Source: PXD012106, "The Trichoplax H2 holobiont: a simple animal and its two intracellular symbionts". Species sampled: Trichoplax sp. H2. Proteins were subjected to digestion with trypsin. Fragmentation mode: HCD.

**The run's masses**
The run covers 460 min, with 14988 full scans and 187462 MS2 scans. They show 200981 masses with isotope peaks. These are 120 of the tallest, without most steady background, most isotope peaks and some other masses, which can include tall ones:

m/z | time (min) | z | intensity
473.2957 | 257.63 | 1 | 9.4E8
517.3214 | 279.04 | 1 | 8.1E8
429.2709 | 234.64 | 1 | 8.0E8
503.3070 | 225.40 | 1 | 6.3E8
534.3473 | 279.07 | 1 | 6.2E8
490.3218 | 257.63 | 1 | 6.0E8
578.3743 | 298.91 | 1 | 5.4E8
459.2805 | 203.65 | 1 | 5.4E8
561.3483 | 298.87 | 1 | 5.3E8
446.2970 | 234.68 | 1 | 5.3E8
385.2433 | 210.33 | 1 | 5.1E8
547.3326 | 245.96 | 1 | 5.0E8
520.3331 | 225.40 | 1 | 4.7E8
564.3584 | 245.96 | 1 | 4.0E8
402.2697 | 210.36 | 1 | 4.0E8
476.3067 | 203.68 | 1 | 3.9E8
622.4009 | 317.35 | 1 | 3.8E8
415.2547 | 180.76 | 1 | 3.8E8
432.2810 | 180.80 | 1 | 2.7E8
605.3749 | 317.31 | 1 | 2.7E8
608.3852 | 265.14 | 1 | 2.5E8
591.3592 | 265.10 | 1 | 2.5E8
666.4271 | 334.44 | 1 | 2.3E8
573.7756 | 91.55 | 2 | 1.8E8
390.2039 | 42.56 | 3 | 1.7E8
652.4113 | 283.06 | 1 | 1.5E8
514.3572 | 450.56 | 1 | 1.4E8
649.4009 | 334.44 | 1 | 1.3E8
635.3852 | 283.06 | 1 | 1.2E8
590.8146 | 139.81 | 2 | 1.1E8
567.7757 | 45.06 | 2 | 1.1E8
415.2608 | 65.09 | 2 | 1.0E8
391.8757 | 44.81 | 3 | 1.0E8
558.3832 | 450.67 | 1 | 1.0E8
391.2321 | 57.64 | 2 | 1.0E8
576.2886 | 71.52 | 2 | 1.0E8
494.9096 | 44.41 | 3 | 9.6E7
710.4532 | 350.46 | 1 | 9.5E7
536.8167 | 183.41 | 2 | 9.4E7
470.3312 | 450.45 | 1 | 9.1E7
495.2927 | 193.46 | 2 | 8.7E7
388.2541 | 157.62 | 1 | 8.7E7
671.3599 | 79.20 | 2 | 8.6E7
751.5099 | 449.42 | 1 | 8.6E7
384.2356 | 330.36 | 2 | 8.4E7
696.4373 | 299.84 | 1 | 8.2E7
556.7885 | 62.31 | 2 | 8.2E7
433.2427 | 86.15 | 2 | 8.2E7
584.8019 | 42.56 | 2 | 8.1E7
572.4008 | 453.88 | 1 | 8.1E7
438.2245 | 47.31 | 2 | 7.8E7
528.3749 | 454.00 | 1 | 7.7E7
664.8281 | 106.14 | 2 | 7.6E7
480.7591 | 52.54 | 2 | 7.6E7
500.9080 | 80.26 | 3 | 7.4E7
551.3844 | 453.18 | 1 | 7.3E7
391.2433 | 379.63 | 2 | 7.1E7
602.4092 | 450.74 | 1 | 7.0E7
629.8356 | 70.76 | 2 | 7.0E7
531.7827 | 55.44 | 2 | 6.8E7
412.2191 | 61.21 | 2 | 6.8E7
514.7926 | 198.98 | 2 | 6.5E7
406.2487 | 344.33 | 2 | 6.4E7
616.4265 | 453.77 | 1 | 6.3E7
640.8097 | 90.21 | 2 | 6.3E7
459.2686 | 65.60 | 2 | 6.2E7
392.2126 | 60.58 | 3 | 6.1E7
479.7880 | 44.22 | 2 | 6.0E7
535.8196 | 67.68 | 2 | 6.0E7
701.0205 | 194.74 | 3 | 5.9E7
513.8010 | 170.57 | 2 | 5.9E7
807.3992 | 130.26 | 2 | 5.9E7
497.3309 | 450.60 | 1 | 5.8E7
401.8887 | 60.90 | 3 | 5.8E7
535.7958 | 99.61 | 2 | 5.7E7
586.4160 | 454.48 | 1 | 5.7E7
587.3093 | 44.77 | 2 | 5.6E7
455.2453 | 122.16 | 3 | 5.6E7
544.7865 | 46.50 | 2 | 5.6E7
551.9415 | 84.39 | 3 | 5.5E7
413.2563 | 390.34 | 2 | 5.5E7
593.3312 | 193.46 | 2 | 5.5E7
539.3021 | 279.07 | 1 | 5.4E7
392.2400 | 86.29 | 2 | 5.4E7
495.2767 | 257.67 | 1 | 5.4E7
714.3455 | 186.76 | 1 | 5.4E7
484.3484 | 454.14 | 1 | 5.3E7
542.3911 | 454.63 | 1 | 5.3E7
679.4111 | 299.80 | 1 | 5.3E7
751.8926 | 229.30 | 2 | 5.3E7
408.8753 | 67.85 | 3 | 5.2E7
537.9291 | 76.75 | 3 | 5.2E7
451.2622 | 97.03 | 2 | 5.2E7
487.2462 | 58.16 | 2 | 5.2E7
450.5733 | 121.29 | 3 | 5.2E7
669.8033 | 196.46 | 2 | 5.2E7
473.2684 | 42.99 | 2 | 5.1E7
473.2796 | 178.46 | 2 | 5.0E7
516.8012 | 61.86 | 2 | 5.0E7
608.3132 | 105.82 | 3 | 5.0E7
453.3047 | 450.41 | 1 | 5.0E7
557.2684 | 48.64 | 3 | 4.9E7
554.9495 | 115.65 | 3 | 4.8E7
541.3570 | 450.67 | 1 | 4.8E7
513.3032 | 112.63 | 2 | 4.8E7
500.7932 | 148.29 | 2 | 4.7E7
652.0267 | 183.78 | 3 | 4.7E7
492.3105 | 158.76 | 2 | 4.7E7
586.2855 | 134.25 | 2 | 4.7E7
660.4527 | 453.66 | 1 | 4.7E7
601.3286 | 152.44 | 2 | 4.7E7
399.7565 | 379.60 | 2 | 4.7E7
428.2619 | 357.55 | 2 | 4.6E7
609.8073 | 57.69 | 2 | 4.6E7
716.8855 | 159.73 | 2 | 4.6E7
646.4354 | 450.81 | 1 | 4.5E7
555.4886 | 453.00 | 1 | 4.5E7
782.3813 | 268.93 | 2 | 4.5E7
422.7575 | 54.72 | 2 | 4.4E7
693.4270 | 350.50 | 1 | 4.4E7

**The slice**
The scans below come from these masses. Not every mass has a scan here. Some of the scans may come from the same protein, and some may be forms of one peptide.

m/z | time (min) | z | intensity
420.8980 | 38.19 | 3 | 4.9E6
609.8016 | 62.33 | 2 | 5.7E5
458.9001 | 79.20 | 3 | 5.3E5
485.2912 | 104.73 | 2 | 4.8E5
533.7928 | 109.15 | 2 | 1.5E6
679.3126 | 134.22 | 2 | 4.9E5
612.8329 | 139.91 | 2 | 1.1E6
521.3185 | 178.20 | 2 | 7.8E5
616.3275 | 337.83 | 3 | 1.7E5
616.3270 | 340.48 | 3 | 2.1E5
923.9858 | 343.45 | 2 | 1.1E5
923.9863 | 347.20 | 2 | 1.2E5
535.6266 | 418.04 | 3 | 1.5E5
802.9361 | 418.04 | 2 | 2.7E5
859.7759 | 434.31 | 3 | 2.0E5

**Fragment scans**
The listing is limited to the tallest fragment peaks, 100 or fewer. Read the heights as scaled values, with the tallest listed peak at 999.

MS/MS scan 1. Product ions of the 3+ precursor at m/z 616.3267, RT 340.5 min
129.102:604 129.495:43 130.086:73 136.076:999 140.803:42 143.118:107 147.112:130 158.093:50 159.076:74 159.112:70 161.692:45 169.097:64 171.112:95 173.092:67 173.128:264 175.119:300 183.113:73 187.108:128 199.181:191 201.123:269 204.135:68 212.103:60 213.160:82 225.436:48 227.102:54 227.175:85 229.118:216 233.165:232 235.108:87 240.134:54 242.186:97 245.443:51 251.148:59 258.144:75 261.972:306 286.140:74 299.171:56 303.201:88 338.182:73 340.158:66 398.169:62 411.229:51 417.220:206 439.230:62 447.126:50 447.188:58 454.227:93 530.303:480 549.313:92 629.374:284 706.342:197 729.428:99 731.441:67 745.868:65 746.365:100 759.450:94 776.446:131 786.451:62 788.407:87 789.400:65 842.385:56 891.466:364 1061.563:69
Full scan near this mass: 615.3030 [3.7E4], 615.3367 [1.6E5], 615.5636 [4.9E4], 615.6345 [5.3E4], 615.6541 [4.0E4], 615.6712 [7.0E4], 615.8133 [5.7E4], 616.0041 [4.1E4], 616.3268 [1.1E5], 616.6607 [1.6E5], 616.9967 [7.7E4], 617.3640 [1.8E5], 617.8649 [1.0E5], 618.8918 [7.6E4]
Interpretation: VESAGAAVTGIDFVLQNR (prob. 90%)
Source protein: TCTP domain-containing protein (TRIADDRAFT_20959, B3RMQ5, Trichoplax adhaerens)
What each peak is: 158.093 y1-NH3 | 175.119 y1 | 201.123 a2 | 229.118 b2 | 240.134 int. VTG-H2O | 258.144 int. VTG | 286.140 int. GID | 299.171 int. GAAV | 417.220 y3 | 530.303 y4 | 629.374 y5 | 776.446 y6 | 891.466 y7 | 1061.563 y9

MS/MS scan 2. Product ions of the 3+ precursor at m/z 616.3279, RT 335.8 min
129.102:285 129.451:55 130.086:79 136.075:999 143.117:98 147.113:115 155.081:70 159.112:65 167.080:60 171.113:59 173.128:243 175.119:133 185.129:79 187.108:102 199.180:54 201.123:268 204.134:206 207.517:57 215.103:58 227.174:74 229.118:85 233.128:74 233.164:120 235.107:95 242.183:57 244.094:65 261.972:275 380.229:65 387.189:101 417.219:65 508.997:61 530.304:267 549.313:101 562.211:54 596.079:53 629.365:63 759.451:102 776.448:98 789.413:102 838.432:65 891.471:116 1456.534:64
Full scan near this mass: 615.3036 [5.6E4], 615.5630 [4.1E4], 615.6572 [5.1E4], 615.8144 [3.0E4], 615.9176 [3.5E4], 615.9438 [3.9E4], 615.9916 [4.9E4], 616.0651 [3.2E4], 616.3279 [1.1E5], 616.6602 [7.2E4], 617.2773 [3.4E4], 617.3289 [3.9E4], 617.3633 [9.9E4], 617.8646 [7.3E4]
The same precursor as scan 1, but 5 min earlier. Shared peaks include scan 1's b2, y1, y3, y4, y5, y6 and y7.
Interpretation: VESAGAAVTGIDFVLQNR (prob. 90%)
Source protein: TCTP domain-containing protein (TRIADDRAFT_20959, B3RMQ5, Trichoplax adhaerens)
What each peak is: 175.119 y1 | 201.123 a2 | 229.118 b2 | 387.189 b4 | 417.219 y3 | 530.304 y4 | 629.365 y5 | 776.448 y6 | 891.471 y7

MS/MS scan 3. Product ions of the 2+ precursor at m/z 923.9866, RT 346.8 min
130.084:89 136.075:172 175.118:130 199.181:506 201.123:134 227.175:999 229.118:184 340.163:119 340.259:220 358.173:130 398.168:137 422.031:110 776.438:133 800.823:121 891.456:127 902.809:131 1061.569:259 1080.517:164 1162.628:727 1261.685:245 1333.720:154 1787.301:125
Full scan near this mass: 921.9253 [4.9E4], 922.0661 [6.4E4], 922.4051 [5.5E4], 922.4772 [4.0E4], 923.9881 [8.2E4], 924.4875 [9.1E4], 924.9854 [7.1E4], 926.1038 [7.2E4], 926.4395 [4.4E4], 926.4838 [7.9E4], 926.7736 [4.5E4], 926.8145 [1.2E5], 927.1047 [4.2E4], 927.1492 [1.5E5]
Same neutral mass as scan 1, in a different charge state, but 6 min later. The peaks in common include scan 1's b2, y1, y6, y7 and y9.
Interpretation: VESAGAAVTGIDFVLQNR (prob. 90%)
Source protein: TCTP domain-containing protein (TRIADDRAFT_20959, B3RMQ5, Trichoplax adhaerens)
What each peak is: 175.118 y1 | 201.123 a2 | 229.118 b2 | 776.438 y6 | 891.456 y7 | 1061.569 y9 | 1261.685 y11

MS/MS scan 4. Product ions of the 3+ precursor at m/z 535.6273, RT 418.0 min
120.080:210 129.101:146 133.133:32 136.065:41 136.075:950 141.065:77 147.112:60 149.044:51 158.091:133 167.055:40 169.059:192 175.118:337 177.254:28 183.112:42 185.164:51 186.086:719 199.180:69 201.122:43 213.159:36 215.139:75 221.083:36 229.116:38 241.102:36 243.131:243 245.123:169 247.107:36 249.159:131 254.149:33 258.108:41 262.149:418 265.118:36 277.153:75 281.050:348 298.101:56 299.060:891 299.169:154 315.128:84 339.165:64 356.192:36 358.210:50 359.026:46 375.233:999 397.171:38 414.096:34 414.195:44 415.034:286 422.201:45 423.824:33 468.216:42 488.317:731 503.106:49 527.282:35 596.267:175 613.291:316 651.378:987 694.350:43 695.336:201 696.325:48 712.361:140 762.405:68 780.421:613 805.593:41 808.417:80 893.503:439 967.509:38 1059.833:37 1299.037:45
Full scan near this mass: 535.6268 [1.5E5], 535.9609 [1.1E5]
Interpretation: ANIGQEVLEYLISR (prob. 99%)
Source protein: Nucleolar protein 6 (TRIADDRAFT_32058, B3SA13, Trichoplax adhaerens)
What each peak is: 136.075 Imm-Y | 158.091 a2 | 169.059 b2-NH3 | 175.118 y1 | 183.112 int. IS-H2O | 185.164 int. VL-CO | 186.086 b2 | 201.122 int. IS | 213.159 int. VL | 215.139 int. LE-CO | 229.116 int. EV | 243.131 int. LE | 245.123 y2-NH3 | 249.159 int. YL-CO | 258.108 int. QE | 262.149 y2 | 277.153 int. YL | 299.169 b3 | 315.128 int. GQE | 339.165 b4-NH3 | 356.192 b4 | 358.210 y3-NH3 | 375.233 y3 | 414.195 int. GQEV | 488.317 y4 | 596.267 b6-NH3 | 613.291 b6 | 651.378 y5 | 694.350 b7-H2O | 695.336 b7-NH3 | 712.361 b7 | 762.405 y6-H2O | 780.421 y6 | 808.417 b8-NH3 | 893.503 y7

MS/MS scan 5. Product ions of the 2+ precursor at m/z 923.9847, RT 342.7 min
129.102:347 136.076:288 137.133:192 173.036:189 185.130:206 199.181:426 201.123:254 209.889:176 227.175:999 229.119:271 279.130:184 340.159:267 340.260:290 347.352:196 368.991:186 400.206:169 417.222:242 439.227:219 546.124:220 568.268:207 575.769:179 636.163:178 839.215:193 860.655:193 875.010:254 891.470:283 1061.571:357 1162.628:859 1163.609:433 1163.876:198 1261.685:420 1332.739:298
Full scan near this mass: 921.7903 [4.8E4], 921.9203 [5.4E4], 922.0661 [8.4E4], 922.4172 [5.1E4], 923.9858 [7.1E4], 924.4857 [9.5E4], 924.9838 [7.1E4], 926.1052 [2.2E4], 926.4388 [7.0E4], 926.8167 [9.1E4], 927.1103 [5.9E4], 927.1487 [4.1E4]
Same neutral mass as scan 1, at another charge, but 2 min later. Recurring here: scan 1's b2, y3, y7 and y9.
Interpretation: VESAGAAVTGIDFVLQNR (prob. 90%)
Source protein: TCTP domain-containing protein (TRIADDRAFT_20959, B3RMQ5, Trichoplax adhaerens)
What each peak is: 201.123 a2 | 229.119 b2 | 417.222 y3 | 568.268 b7-H2O | 891.470 y7 | 1061.571 y9 | 1162.628 y10 | 1261.685 y11 | 1332.739 y12

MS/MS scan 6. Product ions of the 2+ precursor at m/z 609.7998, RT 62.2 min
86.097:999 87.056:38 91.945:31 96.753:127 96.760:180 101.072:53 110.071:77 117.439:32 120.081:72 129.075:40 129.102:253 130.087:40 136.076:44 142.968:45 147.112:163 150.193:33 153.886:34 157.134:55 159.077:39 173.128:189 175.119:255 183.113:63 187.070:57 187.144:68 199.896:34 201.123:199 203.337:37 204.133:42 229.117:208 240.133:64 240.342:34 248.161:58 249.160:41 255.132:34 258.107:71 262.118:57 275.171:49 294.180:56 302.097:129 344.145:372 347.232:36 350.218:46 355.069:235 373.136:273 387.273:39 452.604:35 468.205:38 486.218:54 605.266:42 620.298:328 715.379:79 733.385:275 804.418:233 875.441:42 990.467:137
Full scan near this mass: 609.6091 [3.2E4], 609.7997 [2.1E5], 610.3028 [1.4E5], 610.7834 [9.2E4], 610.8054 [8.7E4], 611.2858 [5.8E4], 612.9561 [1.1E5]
Interpretation: IDDAAIGNSSAGK (prob. 99%)
Source protein: TCTP domain-containing protein (TRIADDRAFT_20959, B3RMQ5, Trichoplax adhaerens)
What each peak is: 86.097 Imm-L/I | 87.056 Imm-N | 129.102 y1-H2O | 130.087 y1-NH3 | 147.112 y1 | 159.077 int. SA | 187.070 int. DA | 201.123 a2 | 204.133 y2 | 229.117 b2 | 258.107 int. DAA | 275.171 y3 | 302.097 int. DDA | 344.145 b3 | 373.136 int. DDAA | 468.205 b5-H2O | 486.218 b5 | 620.298 y7 | 733.385 y8 | 804.418 y9

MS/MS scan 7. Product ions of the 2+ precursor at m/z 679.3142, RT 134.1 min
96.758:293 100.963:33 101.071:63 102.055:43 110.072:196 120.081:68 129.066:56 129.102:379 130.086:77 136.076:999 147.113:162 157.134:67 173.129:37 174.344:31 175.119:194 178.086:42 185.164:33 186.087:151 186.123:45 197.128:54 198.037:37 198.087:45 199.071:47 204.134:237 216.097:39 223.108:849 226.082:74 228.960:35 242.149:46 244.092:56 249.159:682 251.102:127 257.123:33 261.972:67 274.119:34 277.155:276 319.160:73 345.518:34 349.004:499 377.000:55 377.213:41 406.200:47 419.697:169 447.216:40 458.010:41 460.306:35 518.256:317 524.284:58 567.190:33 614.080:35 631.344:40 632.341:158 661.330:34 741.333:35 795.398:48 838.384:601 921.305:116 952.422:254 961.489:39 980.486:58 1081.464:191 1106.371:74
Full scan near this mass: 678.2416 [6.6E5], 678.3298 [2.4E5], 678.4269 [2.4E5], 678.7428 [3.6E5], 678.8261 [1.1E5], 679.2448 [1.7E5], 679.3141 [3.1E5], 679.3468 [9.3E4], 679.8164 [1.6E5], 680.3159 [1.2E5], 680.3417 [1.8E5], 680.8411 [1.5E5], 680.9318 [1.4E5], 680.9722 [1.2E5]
Interpretation: YLENPGC[Carbamidomethyl]FTTR (prob. 99%)
Source protein: THO complex subunit 5 homolog (TRIADDRAFT_59730, B3S699, Trichoplax adhaerens)
What each peak is: 102.055 Imm-E | 120.081 Imm-F | 136.076 Imm-Y | 175.119 y1 | 216.097 int. EN-CO | 226.082 int. EN-H2O | 244.092 int. EN | 249.159 a2 | 277.155 b2 | 377.213 y3 | 406.200 b3 | 419.697 y7++ | 524.284 y4 | 741.333 y6 | 838.384 y7 | 952.422 y8 | 1081.464 y9

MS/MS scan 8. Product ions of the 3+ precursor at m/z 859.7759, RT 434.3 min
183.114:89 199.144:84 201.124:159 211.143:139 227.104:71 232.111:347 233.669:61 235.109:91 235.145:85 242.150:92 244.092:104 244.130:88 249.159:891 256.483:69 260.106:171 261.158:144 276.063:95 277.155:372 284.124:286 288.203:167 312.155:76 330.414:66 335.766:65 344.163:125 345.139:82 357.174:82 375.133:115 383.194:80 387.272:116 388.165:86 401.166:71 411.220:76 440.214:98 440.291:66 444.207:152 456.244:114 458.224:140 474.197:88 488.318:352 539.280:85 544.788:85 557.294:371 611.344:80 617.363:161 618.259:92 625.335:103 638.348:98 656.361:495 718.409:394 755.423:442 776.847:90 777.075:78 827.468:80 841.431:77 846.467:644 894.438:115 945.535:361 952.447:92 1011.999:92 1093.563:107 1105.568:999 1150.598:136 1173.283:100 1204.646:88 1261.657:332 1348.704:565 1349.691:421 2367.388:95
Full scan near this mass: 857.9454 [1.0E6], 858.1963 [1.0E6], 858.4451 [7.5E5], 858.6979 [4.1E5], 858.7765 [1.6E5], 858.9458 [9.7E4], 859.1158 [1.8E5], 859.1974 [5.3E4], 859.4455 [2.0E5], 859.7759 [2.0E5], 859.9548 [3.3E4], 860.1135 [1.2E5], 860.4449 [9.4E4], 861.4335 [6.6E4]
Interpretation: unassigned

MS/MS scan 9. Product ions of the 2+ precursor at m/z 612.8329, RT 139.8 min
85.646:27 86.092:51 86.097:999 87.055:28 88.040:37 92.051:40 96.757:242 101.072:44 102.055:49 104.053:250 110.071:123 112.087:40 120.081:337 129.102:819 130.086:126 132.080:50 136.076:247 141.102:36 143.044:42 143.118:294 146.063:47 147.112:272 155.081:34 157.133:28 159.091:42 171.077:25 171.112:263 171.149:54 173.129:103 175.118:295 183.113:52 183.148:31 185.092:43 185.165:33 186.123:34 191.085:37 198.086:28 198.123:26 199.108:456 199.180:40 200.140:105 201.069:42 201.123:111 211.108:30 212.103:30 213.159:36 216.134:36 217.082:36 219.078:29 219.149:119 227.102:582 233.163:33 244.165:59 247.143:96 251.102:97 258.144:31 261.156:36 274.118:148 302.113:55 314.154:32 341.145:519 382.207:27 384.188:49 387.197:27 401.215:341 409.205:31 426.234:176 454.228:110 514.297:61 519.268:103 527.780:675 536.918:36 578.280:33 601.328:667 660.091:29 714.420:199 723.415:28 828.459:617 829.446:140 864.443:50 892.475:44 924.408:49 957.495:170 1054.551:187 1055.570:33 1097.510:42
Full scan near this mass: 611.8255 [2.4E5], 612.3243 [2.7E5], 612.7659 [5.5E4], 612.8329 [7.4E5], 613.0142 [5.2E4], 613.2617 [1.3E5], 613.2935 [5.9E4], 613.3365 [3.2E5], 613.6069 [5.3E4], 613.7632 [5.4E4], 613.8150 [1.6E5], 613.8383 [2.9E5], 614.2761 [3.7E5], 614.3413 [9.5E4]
Interpretation: VAPENISLPER (prob. 99%)
Source protein: THO complex subunit 5 homolog (TRIADDRAFT_59730, B3S699, Trichoplax adhaerens)
What each peak is: 86.097 Imm-L/I | 87.055 Imm-N | 102.055 Imm-E | 112.087 Imm-R-NH3 | 143.118 a2 | 171.112 b2 | 173.129 int. IS-CO | 175.118 y1 | 183.113 int. IS-H2O | 199.108 int. PE-CO | 201.123 int. IS | 227.102 int. PE | 341.145 int. PEN | 384.188 y3-NH3 | 401.215 y3 | 454.228 int. PENI | 514.297 y4 | 519.268 y9-NH3++ | 527.780 y9++ | 601.328 y5 | 714.420 y6 | 828.459 y7 | 957.495 y8 | 1054.551 y9

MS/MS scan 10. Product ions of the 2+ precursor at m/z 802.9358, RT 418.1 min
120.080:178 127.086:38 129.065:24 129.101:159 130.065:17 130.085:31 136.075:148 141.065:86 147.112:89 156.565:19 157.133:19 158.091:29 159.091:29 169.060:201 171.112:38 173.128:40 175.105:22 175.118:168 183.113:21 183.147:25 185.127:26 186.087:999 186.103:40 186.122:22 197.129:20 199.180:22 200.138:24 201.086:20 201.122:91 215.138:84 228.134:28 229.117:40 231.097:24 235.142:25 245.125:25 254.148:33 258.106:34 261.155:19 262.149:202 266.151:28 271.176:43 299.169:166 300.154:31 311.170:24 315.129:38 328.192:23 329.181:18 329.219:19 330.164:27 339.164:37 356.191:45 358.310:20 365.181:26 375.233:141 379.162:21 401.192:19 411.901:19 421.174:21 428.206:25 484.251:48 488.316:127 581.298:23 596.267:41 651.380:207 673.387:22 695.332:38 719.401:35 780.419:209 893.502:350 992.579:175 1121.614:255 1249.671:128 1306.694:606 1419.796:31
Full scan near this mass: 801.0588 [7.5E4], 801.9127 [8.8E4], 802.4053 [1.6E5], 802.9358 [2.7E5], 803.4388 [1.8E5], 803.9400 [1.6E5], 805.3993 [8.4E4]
Same neutral mass as scan 4, at another charge and at about the same time. Shared peaks include scan 4's b4, y1, y2, y3, y4, y5, y6 and y7.
Interpretation: ANIGQEVLEYLISR (prob. 99%)
Source protein: Nucleolar protein 6 (TRIADDRAFT_32058, B3SA13, Trichoplax adhaerens)
What each peak is: 136.075 Imm-Y | 158.091 a2 | 169.060 b2-NH3 | 171.112 int. IG | 173.128 int. IS-CO | 175.118 y1 | 183.113 int. IS-H2O | 186.087 b2 | 200.138 int. NI-CO | 201.122 int. IS | 228.134 int. NI | 229.117 int. EV | 245.125 y2-NH3 | 258.106 int. QE | 262.149 y2 | 271.176 a3 | 299.169 b3 | 315.129 int. GQE | 339.164 b4-NH3 | 356.191 b4 | 375.233 y3 | 484.251 b5 | 488.316 y4 | 596.267 b6-NH3 | 651.380 y5 | 695.332 b7-NH3 | 780.419 y6 | 893.502 y7 | 992.579 y8 | 1121.614 y9 | 1249.671 y10 | 1306.694 y11

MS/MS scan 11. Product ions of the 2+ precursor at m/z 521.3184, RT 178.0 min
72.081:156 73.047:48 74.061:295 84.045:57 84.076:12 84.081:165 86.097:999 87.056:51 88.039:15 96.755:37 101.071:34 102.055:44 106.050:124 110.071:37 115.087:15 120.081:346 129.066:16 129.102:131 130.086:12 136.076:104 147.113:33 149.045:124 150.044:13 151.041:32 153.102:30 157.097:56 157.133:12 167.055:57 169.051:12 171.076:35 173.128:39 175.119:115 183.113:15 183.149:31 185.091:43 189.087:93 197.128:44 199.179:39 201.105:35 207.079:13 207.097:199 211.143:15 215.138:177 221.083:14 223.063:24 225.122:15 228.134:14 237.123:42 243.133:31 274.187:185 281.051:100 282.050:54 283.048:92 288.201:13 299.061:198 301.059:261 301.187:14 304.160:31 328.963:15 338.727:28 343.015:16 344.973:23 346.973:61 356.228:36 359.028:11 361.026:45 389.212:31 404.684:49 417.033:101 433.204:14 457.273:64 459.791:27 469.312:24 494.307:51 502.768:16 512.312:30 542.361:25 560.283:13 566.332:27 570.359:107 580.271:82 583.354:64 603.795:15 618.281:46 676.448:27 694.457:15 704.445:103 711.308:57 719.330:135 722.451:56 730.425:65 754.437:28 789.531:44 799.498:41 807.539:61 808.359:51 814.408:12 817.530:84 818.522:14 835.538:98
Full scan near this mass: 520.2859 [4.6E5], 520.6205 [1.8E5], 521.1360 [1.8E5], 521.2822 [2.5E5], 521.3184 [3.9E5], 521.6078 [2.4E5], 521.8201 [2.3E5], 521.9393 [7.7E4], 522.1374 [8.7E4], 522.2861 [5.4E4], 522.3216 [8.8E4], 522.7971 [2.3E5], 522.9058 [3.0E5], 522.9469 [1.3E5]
Interpretation: EIIRPLITS (prob. 95%)
Source protein: Cytosolic Fe-S cluster assembly factor NUBP2 homolog (TRIADDRAFT_53697, B3RPX4, Trichoplax adhaerens)
What each peak is: 74.061 Imm-T | 84.045 Imm-E-H2O | 86.097 Imm-L/I | 88.039 y1-H2O | 102.055 a1 | 106.050 y1 | 189.087 y2-H2O | 207.097 y2 | 215.138 a2 | 225.122 b2-H2O | 243.133 b2 | 459.791 b8-H2O++ | 494.307 b4-H2O | 512.312 b4 | 694.457 a6 | 704.445 b6-H2O | 722.451 b6 | 799.498 y7 | 807.539 a7 | 817.530 b7-H2O | 818.522 b7-NH3 | 835.538 b7
Likely also present: KGTGIIPSPMFEER, charge 3, m/z 521.27; its peaks: 175.119 y1 | 304.160 y2 | 433.204 y3 | 457.273 b5 | 570.359 b6 | 580.271 y4 | 711.308 y5 | 754.437 b8 | 808.359 y6

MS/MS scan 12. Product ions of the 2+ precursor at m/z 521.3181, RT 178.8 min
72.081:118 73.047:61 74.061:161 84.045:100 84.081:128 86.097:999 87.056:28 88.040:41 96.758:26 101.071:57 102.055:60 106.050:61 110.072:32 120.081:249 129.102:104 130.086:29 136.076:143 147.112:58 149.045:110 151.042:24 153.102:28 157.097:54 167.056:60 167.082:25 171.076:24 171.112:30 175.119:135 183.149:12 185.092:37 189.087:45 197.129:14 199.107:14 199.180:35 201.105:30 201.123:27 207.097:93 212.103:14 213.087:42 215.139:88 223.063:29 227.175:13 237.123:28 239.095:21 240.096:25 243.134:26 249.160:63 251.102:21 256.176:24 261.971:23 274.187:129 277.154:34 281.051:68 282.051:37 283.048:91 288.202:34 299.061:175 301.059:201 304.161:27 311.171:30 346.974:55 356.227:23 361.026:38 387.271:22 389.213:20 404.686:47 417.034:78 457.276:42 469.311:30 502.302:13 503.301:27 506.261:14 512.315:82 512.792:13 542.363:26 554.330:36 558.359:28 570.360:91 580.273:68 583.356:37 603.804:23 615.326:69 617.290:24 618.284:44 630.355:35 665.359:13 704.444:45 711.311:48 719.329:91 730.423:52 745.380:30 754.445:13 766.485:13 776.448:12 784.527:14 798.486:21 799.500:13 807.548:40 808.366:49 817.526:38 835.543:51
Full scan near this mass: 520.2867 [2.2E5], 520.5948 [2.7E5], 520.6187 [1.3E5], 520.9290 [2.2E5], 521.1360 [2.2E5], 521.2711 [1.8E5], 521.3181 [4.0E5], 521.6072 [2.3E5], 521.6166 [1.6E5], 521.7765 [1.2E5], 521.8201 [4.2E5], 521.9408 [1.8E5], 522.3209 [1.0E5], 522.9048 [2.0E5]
Same precursor as scan 11. Recurring here: scan 11's b2, b4, b7, y1, y2 and y7.
Interpretation: EIIRPLITS (prob. 95%)
Source protein: Cytosolic Fe-S cluster assembly factor NUBP2 homolog (TRIADDRAFT_53697, B3RPX4, Trichoplax adhaerens)
What each peak is: 74.061 Imm-T | 84.045 Imm-E-H2O | 86.097 Imm-L/I | 88.040 y1-H2O | 102.055 a1 | 106.050 y1 | 189.087 y2-H2O | 207.097 y2 | 215.139 a2 | 243.134 b2 | 512.315 b4 | 704.444 b6-H2O | 799.500 y7 | 807.548 a7 | 817.526 b7-H2O | 835.543 b7

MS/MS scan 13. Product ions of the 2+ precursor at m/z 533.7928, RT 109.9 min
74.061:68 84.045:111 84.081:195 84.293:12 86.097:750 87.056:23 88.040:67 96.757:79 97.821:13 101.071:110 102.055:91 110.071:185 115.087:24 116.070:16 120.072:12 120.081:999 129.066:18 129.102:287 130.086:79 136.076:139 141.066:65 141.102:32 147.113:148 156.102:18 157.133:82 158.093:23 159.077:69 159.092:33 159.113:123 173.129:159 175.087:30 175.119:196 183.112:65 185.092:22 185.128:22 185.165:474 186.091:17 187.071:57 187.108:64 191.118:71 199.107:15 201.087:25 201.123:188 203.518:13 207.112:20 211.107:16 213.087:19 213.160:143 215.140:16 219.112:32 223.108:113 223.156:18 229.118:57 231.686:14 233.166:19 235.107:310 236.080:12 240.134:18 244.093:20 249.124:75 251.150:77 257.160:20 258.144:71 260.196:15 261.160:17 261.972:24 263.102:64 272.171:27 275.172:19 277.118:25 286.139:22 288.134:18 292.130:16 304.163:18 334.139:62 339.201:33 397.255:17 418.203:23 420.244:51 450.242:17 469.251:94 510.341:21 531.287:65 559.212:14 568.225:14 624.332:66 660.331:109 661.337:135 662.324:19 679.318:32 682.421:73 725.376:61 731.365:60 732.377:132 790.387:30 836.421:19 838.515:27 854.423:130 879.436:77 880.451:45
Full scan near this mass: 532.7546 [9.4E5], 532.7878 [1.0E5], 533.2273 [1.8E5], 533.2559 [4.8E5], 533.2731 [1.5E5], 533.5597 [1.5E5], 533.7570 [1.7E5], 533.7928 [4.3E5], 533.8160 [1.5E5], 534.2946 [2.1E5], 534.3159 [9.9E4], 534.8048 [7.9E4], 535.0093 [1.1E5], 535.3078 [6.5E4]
Interpretation: LVETGFSSVK (prob. 98%)
Source protein: TCTP domain-containing protein (TRIADDRAFT_20959, B3RMQ5, Trichoplax adhaerens)
What each peak is: 74.061 Imm-T | 84.045 Imm-E-H2O | 84.081 Imm-K-NH3 | 86.097 Imm-L/I | 102.055 Imm-E | 120.081 Imm-F | 129.102 y1-H2O | 130.086 y1-NH3 | 147.113 y1 | 185.165 a2 | 213.160 b2 | 292.130 int. GFS | 304.163 y6-NH3++ | 420.244 y4 | 624.332 y6 | 725.376 y7 | 836.421 y8-H2O | 854.423 y8
Likely also present: ADFAELNER, charge 2, m/z 532.75; its peaks: 175.119 y1 | 187.071 b2 | 334.139 b3 | 418.203 y3 | 531.287 y4 | 660.331 y5 | 731.365 y6

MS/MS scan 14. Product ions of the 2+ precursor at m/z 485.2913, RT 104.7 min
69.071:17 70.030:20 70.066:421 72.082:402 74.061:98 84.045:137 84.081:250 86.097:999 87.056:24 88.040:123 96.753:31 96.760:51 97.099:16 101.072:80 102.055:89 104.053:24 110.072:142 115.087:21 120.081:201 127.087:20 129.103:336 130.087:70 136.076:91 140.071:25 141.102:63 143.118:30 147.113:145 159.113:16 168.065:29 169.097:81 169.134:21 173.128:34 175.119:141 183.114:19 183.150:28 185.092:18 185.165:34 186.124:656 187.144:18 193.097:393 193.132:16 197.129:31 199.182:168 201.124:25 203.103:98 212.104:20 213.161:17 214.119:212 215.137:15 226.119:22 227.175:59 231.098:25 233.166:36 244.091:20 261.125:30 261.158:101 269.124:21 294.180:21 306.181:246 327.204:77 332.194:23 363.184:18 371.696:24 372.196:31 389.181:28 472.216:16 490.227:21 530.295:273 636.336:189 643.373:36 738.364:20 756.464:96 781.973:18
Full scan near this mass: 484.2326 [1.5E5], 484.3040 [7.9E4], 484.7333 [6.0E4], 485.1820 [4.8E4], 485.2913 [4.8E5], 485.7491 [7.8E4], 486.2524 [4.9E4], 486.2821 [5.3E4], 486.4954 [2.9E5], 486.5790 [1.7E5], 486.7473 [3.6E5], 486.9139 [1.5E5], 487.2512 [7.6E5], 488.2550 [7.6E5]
Interpretation: NVLLPTANK (prob. 99%)
Source protein: Nucleolar protein 6 (TRIADDRAFT_32058, B3SA13, Trichoplax adhaerens)
What each peak is: 70.066 Imm-P | 72.082 Imm-V | 74.061 Imm-T | 84.081 Imm-K-NH3 | 86.097 Imm-L/I | 87.056 a1 | 129.103 y1-H2O | 130.087 y1-NH3 | 147.113 y1 | 185.165 int. VL-CO | 186.124 a2 | 199.182 int. LL-CO | 213.161 int. VL | 214.119 b2 | 227.175 int. LL | 261.158 y2 | 327.204 b3 | 332.194 y3 | 530.295 y5 | 643.373 y6 | 756.464 y7

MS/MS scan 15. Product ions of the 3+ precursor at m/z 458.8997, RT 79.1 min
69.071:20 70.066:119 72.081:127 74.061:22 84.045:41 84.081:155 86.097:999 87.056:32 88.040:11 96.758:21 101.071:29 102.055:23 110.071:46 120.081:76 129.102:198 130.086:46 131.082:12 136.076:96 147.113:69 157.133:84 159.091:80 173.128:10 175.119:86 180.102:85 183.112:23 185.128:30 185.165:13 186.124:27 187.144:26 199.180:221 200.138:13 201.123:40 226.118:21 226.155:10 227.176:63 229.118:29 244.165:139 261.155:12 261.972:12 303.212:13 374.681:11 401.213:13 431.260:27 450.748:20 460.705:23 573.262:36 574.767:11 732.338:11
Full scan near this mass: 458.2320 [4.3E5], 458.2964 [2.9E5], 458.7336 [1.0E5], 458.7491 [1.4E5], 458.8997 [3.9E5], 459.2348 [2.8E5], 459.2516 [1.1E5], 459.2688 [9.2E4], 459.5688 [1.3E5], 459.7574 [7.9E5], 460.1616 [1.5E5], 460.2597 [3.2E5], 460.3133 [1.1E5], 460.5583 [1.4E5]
Interpretation: LLLDGDGSGDEKR (prob. 90%)
Source protein: THO complex subunit 7 homolog (TRIADDRAFT_55432, B3RUV9, Trichoplax adhaerens)
What each peak is: 84.045 Imm-E-H2O | 84.081 Imm-K-NH3 | 86.097 Imm-L/I | 88.040 Imm-D | 102.055 Imm-E | 175.119 y1 | 199.180 a2 | 201.123 int. LD-CO | 227.176 b2 | 229.118 int. LD | 303.212 y2 | 374.681 y7++ | 460.705 y9++ | 574.767 y11++

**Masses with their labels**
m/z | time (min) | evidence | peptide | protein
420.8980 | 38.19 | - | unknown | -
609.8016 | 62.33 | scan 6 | IDDAAIGNSSAGK | TCTP domain-containing protein (B3RMQ5)
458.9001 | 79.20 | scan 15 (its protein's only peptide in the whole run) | LLLDGDGSGDEKR | THO complex subunit 7 homolog (B3RUV9) (rests on one peptide)
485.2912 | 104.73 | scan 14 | NVLLPTANK | Nucleolar protein 6 (B3SA13)
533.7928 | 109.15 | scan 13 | LVETGFSSVK | TCTP domain-containing protein (B3RMQ5)
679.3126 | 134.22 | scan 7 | YLENPGC[Carbamidomethyl]FTTR | THO complex subunit 5 homolog (B3S699)
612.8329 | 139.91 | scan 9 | VAPENISLPER | THO complex subunit 5 homolog (B3S699)
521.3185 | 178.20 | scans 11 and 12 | EIIRPLITS | TRIADDRAFT_53697
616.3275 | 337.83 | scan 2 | VESAGAAVTGIDFVLQNR | TCTP domain-containing protein (B3RMQ5)
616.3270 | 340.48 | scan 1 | VESAGAAVTGIDFVLQNR | TCTP domain-containing protein (B3RMQ5)
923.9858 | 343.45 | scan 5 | VESAGAAVTGIDFVLQNR | TCTP domain-containing protein (B3RMQ5)
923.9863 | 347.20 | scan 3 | VESAGAAVTGIDFVLQNR | TCTP domain-containing protein (B3RMQ5)
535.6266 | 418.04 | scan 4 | ANIGQEVLEYLISR | Nucleolar protein 6 (B3SA13)
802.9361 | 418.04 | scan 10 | ANIGQEVLEYLISR | Nucleolar protein 6 (B3SA13)
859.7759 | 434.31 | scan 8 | unknown | -

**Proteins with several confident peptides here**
- Scans 1, 2, 3, 5, 6 and 13: 3 peptides of TCTP domain-containing protein (TRIADDRAFT_20959, B3RMQ5, Trichoplax adhaerens). These scans cover residues 30-70 of its 153 residues.
- Scans 4, 10 and 14: 2 peptides of Nucleolar protein 6 (TRIADDRAFT_32058, B3SA13, Trichoplax adhaerens). These scans cover residues 440-453 and 687-695 of its 1089 residues.
- Scans 7 and 9: 2 peptides of THO complex subunit 5 homolog (TRIADDRAFT_59730, B3S699, Trichoplax adhaerens). These scans cover residues 177-187 and 670-680 of its 684 residues.